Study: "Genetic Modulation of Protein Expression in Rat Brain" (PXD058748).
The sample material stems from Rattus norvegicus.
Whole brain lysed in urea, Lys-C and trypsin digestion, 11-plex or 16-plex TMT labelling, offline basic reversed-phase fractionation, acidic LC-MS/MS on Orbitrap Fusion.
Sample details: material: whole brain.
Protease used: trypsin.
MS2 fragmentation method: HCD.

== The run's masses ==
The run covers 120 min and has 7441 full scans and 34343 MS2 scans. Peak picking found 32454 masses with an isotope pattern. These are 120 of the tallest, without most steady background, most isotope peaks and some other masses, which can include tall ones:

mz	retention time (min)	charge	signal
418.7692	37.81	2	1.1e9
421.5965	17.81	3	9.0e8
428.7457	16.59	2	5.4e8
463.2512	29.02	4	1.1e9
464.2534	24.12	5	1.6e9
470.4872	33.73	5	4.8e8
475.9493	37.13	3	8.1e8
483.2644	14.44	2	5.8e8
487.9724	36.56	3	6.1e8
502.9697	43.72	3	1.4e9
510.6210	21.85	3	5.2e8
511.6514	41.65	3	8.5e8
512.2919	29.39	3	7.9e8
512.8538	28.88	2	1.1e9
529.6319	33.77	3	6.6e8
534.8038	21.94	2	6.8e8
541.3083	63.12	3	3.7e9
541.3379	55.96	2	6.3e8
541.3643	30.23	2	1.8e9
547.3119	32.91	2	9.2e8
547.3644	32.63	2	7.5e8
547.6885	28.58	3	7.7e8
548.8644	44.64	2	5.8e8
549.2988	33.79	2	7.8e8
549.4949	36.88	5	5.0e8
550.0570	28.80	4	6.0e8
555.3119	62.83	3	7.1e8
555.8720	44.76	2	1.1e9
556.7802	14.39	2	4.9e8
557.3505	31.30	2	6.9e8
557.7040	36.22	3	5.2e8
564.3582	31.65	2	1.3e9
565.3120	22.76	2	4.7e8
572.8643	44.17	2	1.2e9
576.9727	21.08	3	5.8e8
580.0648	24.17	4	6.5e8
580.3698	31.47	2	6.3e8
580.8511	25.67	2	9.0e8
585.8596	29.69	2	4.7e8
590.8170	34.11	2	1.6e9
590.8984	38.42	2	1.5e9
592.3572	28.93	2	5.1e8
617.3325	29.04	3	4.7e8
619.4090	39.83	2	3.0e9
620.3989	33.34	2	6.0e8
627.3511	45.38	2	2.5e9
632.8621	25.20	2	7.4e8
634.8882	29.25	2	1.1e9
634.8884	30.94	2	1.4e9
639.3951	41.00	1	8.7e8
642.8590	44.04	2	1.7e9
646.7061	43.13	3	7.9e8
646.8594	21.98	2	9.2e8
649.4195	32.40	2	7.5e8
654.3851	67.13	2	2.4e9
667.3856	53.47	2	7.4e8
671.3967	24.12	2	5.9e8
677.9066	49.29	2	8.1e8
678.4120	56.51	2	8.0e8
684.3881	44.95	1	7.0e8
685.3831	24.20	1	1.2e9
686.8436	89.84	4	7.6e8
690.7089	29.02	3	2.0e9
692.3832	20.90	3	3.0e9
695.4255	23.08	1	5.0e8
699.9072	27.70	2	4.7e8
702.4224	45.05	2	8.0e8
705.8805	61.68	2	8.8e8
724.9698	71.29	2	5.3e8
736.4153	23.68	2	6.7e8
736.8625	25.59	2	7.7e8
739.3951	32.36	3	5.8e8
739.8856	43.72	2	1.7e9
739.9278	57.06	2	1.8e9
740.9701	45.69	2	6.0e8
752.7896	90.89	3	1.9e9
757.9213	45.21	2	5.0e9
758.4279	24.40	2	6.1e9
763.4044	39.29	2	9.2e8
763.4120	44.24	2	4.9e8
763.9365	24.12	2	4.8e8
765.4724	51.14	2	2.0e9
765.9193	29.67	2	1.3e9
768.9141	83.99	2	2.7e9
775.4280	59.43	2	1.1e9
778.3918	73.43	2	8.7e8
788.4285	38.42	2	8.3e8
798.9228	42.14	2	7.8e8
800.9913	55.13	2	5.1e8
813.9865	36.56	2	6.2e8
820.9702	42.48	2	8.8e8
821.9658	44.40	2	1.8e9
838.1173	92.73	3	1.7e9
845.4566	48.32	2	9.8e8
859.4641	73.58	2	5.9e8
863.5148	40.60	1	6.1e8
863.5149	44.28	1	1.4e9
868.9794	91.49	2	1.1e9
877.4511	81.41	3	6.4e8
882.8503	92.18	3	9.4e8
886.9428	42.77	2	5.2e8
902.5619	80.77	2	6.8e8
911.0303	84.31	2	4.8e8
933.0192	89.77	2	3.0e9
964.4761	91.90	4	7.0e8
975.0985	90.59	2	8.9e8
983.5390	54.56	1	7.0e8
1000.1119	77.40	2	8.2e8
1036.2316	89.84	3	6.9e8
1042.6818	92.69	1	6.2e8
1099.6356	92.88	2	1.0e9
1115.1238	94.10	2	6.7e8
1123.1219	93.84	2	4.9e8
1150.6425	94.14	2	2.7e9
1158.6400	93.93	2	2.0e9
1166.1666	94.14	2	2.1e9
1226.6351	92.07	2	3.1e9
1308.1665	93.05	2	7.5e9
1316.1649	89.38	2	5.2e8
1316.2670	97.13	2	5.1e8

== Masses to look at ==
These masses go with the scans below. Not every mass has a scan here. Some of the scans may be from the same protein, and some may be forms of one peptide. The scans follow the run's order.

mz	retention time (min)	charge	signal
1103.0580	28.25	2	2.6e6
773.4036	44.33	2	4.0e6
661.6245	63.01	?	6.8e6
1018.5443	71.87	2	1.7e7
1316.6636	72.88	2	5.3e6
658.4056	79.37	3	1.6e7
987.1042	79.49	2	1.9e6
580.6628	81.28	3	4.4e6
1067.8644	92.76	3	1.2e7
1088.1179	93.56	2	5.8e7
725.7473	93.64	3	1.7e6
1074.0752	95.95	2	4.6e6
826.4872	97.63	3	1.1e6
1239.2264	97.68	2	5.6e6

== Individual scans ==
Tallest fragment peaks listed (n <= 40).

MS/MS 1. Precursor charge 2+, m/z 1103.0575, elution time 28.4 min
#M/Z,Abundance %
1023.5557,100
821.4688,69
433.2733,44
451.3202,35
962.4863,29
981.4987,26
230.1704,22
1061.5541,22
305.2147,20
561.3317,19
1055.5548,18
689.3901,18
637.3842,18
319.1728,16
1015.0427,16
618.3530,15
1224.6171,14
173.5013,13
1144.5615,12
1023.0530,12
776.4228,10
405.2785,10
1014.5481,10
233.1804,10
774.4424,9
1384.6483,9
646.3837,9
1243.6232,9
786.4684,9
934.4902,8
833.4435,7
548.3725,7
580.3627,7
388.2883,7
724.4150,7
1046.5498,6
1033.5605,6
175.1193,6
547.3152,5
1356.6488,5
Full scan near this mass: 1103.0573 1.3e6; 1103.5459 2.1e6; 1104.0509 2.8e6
Suggested sequence: (tmtpro)-QQGASGEVYC(cam)PSGEK(tmtpro), very high
From: Interferon regulatory factor 2 binding protein 2 (Irf2bp2, A0A8I5ZR43)
Peak identities:
305.2147: whole tag
405.2785: a1
433.2733: b1
451.3202: y1
561.3317: b2
580.3627: y2
618.3530: b3
637.3842: y3
689.3901: b4
724.4150: y4
776.4228: b5
821.4688: y5
833.4435: b6
934.4902: a7
962.4863: b7
981.4987: y6
1033.5605: a8
1061.5541: b8
1144.5615: y7
1224.6171: b9
1243.6232: y8
1356.6488: a10
1384.6483: b10

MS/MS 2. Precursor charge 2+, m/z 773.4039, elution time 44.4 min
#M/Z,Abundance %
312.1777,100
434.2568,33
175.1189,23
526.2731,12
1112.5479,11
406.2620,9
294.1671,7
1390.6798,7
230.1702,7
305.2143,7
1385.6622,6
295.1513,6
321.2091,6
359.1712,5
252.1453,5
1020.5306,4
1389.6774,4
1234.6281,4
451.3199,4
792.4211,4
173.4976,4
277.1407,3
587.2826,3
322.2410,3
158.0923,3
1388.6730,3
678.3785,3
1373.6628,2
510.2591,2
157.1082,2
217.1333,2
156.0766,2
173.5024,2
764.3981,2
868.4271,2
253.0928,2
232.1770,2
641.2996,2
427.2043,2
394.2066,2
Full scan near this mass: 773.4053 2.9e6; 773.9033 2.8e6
Suggested sequence: (tmtpro)-EPFNIDVDHR, very high
From: Contactin associated protein 2 (Cntnap2, A0A8I6GH02)
Peak identities:
157.1082: y1-H2O
158.0923: y1-NH3
175.1189: y1
253.0928: int DH
294.1671: y2-H2O
295.1513: y2-NH3
305.2143: whole tag
312.1777: y2
359.1712: int PFN
406.2620: a1
427.2043: y3
434.2568: b1
526.2731: y4
587.2826: int PFNID
641.2996: y5
678.3785: b3
764.3981: p-H2O++
792.4211: b4
868.4271: y7
1020.5306: b6
1112.5479: y9
1234.6281: b8

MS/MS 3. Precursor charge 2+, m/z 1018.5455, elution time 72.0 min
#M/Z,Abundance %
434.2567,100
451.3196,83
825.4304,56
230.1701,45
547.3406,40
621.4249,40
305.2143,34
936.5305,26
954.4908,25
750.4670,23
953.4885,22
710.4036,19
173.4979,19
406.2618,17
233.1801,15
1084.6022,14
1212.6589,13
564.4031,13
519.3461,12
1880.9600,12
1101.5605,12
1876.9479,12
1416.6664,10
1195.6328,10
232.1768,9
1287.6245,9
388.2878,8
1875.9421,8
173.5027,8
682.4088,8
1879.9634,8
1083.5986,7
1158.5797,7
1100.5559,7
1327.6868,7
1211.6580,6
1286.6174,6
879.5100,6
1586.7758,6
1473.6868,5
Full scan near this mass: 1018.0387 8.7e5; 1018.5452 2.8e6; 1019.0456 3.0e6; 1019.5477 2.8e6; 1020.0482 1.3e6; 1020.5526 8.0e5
Suggested sequence: (tmtpro)-EIYDQFGEEGLK(tmtpro), very high
From: DnaJ (Hsp40) homolog, subfamily B, member 4 (Dnajb4, A0A9K3Y755)
Peak identities:
305.2143: whole tag
406.2618: a1
434.2567: b1
451.3196: y1
519.3461: a2
547.3406: b2
564.4031: y2
621.4249: y3
682.4088: a3
710.4036: b3
750.4670: y4
825.4304: b4
879.5100: y5
936.5305: y6
953.4885: b5
954.4908: b5 isotope
1083.5986: y7
1100.5559: b6
1211.6580: y8
1286.6174: b8
1287.6245: b8 isotope

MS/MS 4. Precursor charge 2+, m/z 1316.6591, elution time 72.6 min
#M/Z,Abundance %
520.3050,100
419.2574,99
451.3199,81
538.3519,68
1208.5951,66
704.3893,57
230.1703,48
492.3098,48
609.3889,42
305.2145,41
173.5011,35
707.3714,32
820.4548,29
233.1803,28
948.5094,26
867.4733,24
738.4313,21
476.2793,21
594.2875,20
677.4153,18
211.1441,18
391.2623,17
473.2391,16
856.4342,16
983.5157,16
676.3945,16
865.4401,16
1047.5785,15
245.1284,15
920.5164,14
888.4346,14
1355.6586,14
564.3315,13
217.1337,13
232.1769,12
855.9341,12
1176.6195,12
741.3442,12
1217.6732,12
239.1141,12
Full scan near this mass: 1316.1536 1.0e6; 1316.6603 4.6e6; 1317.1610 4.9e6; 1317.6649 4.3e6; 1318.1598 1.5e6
Suggested sequence: (tmtpro)-NTPSPFVETFPEDEEASK(tmtpro), high
From: Glutamate--cysteine ligase catalytic subunit (Gclc, P19468)
Peak identities:
217.1337: int PF-CO
245.1284: int PF
305.2145: whole tag
391.2623: a1
419.2574: b1
451.3199: y1
473.2391: int PFVE
492.3098: a2
520.3050: b2
538.3519: y2
609.3889: y3
676.3945: a4
704.3893: b4
738.4313: y4
867.4733: y5
920.5164: a6
948.5094: b6
1047.5785: b7
1176.6195: b8
1208.5951: y8
1355.6586: y9

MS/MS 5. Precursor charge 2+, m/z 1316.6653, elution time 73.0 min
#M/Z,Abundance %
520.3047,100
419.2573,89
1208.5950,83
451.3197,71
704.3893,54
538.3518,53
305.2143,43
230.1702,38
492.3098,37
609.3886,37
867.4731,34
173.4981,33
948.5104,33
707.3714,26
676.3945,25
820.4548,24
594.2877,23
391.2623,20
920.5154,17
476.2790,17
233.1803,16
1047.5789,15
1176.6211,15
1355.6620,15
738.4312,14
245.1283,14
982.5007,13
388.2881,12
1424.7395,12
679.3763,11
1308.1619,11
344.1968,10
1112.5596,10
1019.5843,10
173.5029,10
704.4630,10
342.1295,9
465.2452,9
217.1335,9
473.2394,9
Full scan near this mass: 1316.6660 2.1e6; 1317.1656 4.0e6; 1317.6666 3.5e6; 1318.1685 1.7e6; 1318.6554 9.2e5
Same precursor as scan 4 and at about the same time. Recurring here: scan 4's b8, y1, y2, y3, y4, y5, y8 and y9.
Suggested sequence: (tmtpro)-NTPSPFVETFPEDEEASK(tmtpro), very high
From: Glutamate--cysteine ligase catalytic subunit (Gclc, P19468)
Peak identities:
217.1335: int PF-CO
245.1283: int PF
305.2143: whole tag
342.1295: int PED
344.1968: int PFV
391.2623: a1
419.2573: b1
451.3197: y1
473.2394: int PFVE
492.3098: a2
520.3047: b2
538.3518: y2
609.3886: y3
676.3945: a4
704.3893: b4
738.4312: y4
867.4731: y5
920.5154: a6
948.5104: b6
982.5007: y6
1019.5843: a7
1047.5789: b7
1176.6211: b8
1208.5950: y8
1308.1619: p-NH3++
1355.6620: y9
1424.7395: b10

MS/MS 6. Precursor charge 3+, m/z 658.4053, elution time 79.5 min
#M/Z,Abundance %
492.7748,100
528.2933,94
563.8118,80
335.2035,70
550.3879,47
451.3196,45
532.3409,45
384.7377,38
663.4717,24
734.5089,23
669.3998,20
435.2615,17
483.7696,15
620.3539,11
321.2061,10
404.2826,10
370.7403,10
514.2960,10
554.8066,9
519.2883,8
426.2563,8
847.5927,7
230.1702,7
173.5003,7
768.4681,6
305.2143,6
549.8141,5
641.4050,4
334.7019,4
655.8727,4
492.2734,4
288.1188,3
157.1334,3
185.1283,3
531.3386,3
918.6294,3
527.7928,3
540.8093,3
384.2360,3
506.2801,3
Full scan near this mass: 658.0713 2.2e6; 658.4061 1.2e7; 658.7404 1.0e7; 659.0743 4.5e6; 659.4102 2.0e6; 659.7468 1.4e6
Suggested sequence: (tmtpro)-VQHVTDAALAIVK(tmtpro), very high
From: Acylglycerol kinase, mitochondrial (Agk, D3Z9L0)
Peak identities:
157.1334: int AL-CO
185.1283: int AL
288.1188: int TDA
305.2143: whole tag
335.2035: b3++
384.7377: b4++
404.2826: b1
426.2563: b5-H2O++
435.2615: b5++
451.3196: y1
483.7696: b6-H2O++
492.7748: b6++
519.2883: b7-H2O++
528.2933: b7++
532.3409: b2
550.3879: y2
554.8066: b8-H2O++
563.8118: b8++
620.3539: b9++
641.4050: a3
655.8727: b10++
663.4717: y3
669.3998: b3
734.5089: y4
768.4681: b4
847.5927: y5
918.6294: y6

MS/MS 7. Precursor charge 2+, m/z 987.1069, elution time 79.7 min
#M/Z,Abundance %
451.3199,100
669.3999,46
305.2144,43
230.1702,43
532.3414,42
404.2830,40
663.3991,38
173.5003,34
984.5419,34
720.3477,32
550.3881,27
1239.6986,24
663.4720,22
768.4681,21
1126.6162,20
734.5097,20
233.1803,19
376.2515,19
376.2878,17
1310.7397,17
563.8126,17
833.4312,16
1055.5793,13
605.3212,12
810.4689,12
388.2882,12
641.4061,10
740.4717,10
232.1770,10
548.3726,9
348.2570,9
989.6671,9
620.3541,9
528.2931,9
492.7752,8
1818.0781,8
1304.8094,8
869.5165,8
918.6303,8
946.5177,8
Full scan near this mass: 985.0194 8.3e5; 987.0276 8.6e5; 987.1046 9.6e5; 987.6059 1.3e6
The same neutral mass as scan 6, in a different charge state and at about the same time. Shared peaks include scan 6's b7++, b8++, b9++, y1, y2, y3, y4 and y6.
Suggested sequence: (tmtpro)-VQHVTDAALAIVK(tmtpro), very high
From: Acylglycerol kinase, mitochondrial (Agk, D3Z9L0)
Peak identities:
305.2144: whole tag
376.2878: a1
404.2830: b1
451.3199: y1
492.7752: b6++
528.2931: b7++
532.3414: b2
550.3881: y2
563.8126: b8++
620.3541: b9++
641.4061: a3
663.4720: y3
669.3999: b3
734.5097: y4
740.4717: a4
768.4681: b4
869.5165: b5
918.6303: y6
984.5419: b6
989.6671: y7
1055.5793: b7
1126.6162: b8
1239.6986: b9
1304.8094: y10
1310.7397: b10
Further peaks fit a co-eluting peptide: (tmtpro)-ANDDLLSEFPDK(tmtpro), charge 2, m/z 986.53; its peaks: b3 605.3212, y3 663.3991, b4 720.3477, y4 810.4689, b5 833.4312, b6 946.5177

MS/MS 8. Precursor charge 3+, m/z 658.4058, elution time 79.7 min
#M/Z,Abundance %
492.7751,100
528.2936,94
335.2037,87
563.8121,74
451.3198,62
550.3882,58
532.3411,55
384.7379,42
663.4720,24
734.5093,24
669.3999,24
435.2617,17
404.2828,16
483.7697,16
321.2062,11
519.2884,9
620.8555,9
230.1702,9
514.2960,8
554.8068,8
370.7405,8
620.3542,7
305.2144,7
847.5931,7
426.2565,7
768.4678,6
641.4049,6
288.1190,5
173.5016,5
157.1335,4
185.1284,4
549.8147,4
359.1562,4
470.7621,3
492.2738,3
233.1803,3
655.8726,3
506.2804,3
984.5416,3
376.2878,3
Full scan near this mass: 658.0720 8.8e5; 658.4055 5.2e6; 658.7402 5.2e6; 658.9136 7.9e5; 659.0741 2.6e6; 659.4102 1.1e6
Same precursor as scan 6 and at about the same time. The peaks in common include that scan's b8++, b9++, b10++, y1, y2, y3, y4 and y5.
Suggested sequence: (tmtpro)-VQHVTDAALAIVK(tmtpro), very high
From: Acylglycerol kinase, mitochondrial (Agk, D3Z9L0)
Peak identities:
157.1335: int AL-CO
185.1284: int AL
288.1190: int TDA
305.2144: whole tag
335.2037: b3++
359.1562: int TDAA
376.2878: a1
384.7379: b4++
404.2828: b1
426.2565: b5-H2O++
435.2617: b5++
451.3198: y1
483.7697: b6-H2O++
492.7751: b6++
519.2884: b7-H2O++
528.2936: b7++
532.3411: b2
550.3882: y2
554.8068: b8-H2O++
563.8121: b8++
620.3542: b9++
620.8555: b9++ isotope
641.4049: a3
655.8726: b10++
663.4720: y3
669.3999: b3
734.5093: y4
768.4678: b4
847.5931: y5
984.5416: b6

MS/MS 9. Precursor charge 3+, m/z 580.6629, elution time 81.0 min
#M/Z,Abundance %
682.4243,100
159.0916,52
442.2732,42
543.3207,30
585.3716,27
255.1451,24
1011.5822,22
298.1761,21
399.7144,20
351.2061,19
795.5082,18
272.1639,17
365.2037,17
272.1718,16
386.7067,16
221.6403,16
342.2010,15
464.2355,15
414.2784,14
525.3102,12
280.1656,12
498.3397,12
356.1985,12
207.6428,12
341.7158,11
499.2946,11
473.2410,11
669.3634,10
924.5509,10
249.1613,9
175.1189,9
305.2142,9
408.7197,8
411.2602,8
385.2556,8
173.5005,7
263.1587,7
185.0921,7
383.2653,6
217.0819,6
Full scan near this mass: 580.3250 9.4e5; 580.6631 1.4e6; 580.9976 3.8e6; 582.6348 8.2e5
Suggested sequence: (tmtpro)-HTWSELPSLLPR, very high
From: Ectonucleoside triphosphate diphosphohydrolase 3 (Entpd3, A0A0G2K5S7)
Peak identities:
159.0916: imm W
175.1189: y1
185.0921: int PS
217.0819: int SE
221.6403: b1++
255.1451: y2-NH3
263.1587: b2-H2O++
272.1639: b2++
272.1718: y2
280.1656: int LPS-H2O
298.1761: int LPS
305.2142: whole tag
341.7158: y6++
356.1985: b3-H2O++
365.2037: b3++
385.2556: y3
399.7144: b4-H2O++
408.7197: b4++
411.2602: int LPSL
414.2784: a1
442.2732: b1
464.2355: b5-H2O++
473.2410: b5++
498.3397: y4
525.3102: b2-H2O
543.3207: b2
585.3716: y5
669.3634: b9-H2O++
682.4243: y6
795.5082: y7
924.5509: y8
1011.5822: y9

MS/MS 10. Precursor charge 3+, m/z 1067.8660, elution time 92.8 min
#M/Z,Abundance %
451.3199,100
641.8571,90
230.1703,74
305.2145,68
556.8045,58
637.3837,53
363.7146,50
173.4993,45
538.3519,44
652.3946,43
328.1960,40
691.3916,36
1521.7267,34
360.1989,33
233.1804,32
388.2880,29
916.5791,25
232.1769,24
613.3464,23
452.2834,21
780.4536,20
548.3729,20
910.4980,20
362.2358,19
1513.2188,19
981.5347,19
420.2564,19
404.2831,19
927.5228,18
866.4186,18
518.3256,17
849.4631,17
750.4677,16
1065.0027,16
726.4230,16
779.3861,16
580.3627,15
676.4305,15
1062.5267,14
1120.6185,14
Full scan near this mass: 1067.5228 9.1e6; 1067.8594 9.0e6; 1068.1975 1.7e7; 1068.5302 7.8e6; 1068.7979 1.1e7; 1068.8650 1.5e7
Suggested sequence: (tmtpro)-GNSSESIEAIREYEEEFFQNSK(tmtpro), high
From: Dynamin-like GTPase OPA1, mitochondrial (Opa1, Q2TA68)
Peak identities:
305.2145: whole tag
362.2358: b1
451.3199: y1
538.3519: y2
652.3946: y3
779.3861: b5
780.4536: y4
866.4186: b6
910.4980: y5-NH3
927.5228: y5

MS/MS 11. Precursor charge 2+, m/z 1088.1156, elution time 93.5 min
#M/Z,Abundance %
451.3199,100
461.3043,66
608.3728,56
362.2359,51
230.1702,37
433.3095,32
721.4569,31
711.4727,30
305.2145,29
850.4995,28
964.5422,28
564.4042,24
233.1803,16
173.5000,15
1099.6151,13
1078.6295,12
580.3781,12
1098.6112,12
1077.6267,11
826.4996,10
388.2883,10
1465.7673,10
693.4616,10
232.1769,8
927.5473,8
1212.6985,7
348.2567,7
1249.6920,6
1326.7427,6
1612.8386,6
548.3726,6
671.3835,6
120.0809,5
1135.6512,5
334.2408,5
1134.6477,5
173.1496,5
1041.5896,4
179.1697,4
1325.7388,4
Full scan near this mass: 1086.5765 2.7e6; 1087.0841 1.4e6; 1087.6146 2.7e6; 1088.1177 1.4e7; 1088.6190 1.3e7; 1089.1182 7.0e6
Suggested sequence: (tmtpro)-GVFLENLGNTDFIK(tmtpro), very high
From: Contactin associated protein 2 (Cntnap2, A0A8I6GH02)
Peak identities:
120.0809: imm F
305.2145: whole tag
334.2408: a1
362.2359: b1
433.3095: a2
451.3199: y1
461.3043: b2
564.4042: y2
580.3781: a3
608.3728: b3
693.4616: y3-H2O
711.4727: y3
721.4569: b4
826.4996: y4
850.4995: b5
927.5473: y5
964.5422: b6
1041.5896: y6
1077.6267: b7
1078.6295: b7 isotope
1098.6112: y7
1099.6151: y7 isotope
1134.6477: b8
1135.6512: b8 isotope
1325.7388: y9
1326.7427: y9 isotope

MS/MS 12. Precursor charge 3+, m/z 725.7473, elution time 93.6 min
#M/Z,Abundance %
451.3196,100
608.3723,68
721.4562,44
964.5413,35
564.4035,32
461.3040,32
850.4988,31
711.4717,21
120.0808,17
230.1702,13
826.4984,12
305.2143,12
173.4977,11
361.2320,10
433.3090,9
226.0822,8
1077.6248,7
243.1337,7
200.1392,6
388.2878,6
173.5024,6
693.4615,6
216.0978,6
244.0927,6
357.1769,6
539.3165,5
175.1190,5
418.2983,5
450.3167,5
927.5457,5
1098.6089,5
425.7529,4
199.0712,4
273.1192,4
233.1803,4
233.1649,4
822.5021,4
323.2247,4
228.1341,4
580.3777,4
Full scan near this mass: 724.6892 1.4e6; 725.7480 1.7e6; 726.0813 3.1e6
Same neutral mass as scan 11, in a different charge state and at about the same time. Recurring here: scan 11's b6, b7, y1, y2, y3, y4, y5 and y7.
Suggested sequence: (tmtpro)-GVFLENLGNTDFIK(tmtpro), very high
From: Contactin associated protein 2 (Cntnap2, A0A8I6GH02)
Peak identities:
120.0808: imm F
200.1392: int NL-CO
216.0978: int NT
226.0822: int EN-H2O
228.1341: int NL
243.1337: int LE
244.0927: int EN
273.1192: int GNT
305.2143: whole tag
357.1769: int LEN
433.3090: a2
451.3196: y1
461.3040: b2
564.4035: y2
580.3777: a3
608.3723: b3
693.4615: y3-H2O
711.4717: y3
721.4562: b4
822.5021: a5
826.4984: y4
850.4988: b5
927.5457: y5
964.5413: b6
1077.6248: b7
1098.6089: y7

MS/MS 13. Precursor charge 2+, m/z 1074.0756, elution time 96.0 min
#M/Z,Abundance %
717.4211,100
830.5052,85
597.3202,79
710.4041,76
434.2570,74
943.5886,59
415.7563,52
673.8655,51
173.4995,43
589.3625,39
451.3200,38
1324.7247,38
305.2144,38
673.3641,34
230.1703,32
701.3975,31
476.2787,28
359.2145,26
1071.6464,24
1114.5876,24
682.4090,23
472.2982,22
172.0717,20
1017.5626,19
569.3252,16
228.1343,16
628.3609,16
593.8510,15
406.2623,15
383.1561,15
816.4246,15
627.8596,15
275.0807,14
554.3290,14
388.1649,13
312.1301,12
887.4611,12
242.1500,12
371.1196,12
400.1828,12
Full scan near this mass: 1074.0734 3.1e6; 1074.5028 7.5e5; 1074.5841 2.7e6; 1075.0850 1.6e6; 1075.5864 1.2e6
Suggested sequence: (tmtpro)-GNLQLLQNC(cam)LAVLNGDT, high
From: Sorting nexin (Snx6, F7FPM8)
Peak identities:
305.2144: whole tag
388.1649: int NC(cam)L
400.1828: int LNGD
476.2787: b2
589.3625: b3
717.4211: b4
830.5052: b5
943.5886: b6
1071.6464: b7

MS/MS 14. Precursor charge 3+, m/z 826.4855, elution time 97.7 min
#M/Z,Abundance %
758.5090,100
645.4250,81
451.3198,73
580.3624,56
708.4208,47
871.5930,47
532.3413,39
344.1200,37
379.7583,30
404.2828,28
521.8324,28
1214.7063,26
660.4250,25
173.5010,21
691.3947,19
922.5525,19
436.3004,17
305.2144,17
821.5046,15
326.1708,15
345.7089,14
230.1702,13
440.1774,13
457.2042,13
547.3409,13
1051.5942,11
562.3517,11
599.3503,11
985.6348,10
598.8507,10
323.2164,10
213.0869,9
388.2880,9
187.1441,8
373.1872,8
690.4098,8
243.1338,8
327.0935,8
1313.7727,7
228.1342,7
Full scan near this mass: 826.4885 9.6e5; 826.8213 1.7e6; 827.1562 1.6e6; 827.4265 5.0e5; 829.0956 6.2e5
Suggested sequence: (tmtpro)-VQLLLNGGDVLETLQEK(tmtpro), very high
From: Glutamate--cysteine ligase catalytic subunit (Gclc, P19468)
Peak identities:
228.1342: int LN
243.1338: int LE
305.2144: whole tag
344.1200: int NGGD
345.7089: y3-H2O++
404.2828: b1
451.3198: y1
532.3413: b2
562.3517: y2-H2O
580.3624: y2
645.4250: b3
690.4098: y3-H2O
691.3947: y3-NH3
708.4208: y3
758.5090: b4
821.5046: y4
871.5930: b5
922.5525: y5
985.6348: b6
1051.5942: y6
1214.7063: b9
1313.7727: b10

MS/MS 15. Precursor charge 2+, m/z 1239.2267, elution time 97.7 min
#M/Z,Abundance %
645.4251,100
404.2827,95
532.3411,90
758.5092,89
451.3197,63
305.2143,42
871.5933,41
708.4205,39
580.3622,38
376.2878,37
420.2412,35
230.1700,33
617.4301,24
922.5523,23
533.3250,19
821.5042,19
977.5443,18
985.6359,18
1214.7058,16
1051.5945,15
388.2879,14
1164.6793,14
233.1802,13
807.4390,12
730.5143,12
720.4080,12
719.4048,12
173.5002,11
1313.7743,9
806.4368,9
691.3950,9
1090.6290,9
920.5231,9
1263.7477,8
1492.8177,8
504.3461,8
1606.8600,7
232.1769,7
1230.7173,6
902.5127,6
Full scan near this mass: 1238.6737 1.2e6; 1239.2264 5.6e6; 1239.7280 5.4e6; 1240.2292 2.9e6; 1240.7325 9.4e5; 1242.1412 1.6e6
Same neutral mass as scan 14, at another charge and at about the same time. Recurring here: scan 14's b9, b10, y1, y2, y3, y4, y5 and y6.
Suggested sequence: (tmtpro)-VQLLLNGGDVLETLQEK(tmtpro), very high
From: Glutamate--cysteine ligase catalytic subunit (Gclc, P19468)
Peak identities:
305.2143: whole tag
376.2878: a1
404.2827: b1
451.3197: y1
504.3461: a2
532.3411: b2
580.3622: y2
617.4301: a3
645.4251: b3
691.3950: y3-NH3
708.4205: y3
730.5143: a4
758.5092: b4
821.5042: y4
871.5933: b5
922.5523: y5
985.6359: b6
1051.5945: y6
1164.6793: y7
1214.7058: b9
1230.7173: p-NH3++
1263.7477: y8
1313.7743: b10
1492.8177: y11
1606.8600: y12

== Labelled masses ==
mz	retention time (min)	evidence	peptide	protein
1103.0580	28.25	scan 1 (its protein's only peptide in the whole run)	(tmtpro)-QQGASGEVYC(cam)PSGEK(tmtpro)	Irf2bp2 (rests on one peptide)
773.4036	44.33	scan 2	(tmtpro)-EPFNIDVDHR	Cntnap2
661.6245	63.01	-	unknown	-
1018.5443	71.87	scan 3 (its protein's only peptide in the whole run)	(tmtpro)-EIYDQFGEEGLK(tmtpro)	Dnajb4 (rests on one peptide)
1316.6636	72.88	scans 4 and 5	(tmtpro)-NTPSPFVETFPEDEEASK(tmtpro)	Gclc
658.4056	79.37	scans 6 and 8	(tmtpro)-VQHVTDAALAIVK(tmtpro)	Agk
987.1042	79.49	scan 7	(tmtpro)-VQHVTDAALAIVK(tmtpro)	Agk
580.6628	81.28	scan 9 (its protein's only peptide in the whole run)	(tmtpro)-HTWSELPSLLPR	Entpd3 (rests on one peptide)
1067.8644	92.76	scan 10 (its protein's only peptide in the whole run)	(tmtpro)-GNSSESIEAIREYEEEFFQNSK(tmtpro)	Opa1 (rests on one peptide)
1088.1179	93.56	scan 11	(tmtpro)-GVFLENLGNTDFIK(tmtpro)	Cntnap2
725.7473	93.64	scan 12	(tmtpro)-GVFLENLGNTDFIK(tmtpro)	Cntnap2
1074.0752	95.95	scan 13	(tmtpro)-GNLQLLQNC(cam)LAVLNGDT	Snx6
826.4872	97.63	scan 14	(tmtpro)-VQLLLNGGDVLETLQEK(tmtpro)	Gclc
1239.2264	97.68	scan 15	(tmtpro)-VQLLLNGGDVLETLQEK(tmtpro)	Gclc

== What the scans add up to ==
- Scans 2, 11 and 12: 2 peptides of Contactin associated protein 2 (Cntnap2, A0A8I6GH02). These scans cover residues 834-847 and 1097-1106 of its 1332 residues.
- Scans 4, 5, 14 and 15: 2 peptides of Glutamate--cysteine ligase catalytic subunit (Gclc, P19468). These scans cover residues 65-81 and 212-229 of its 637 residues.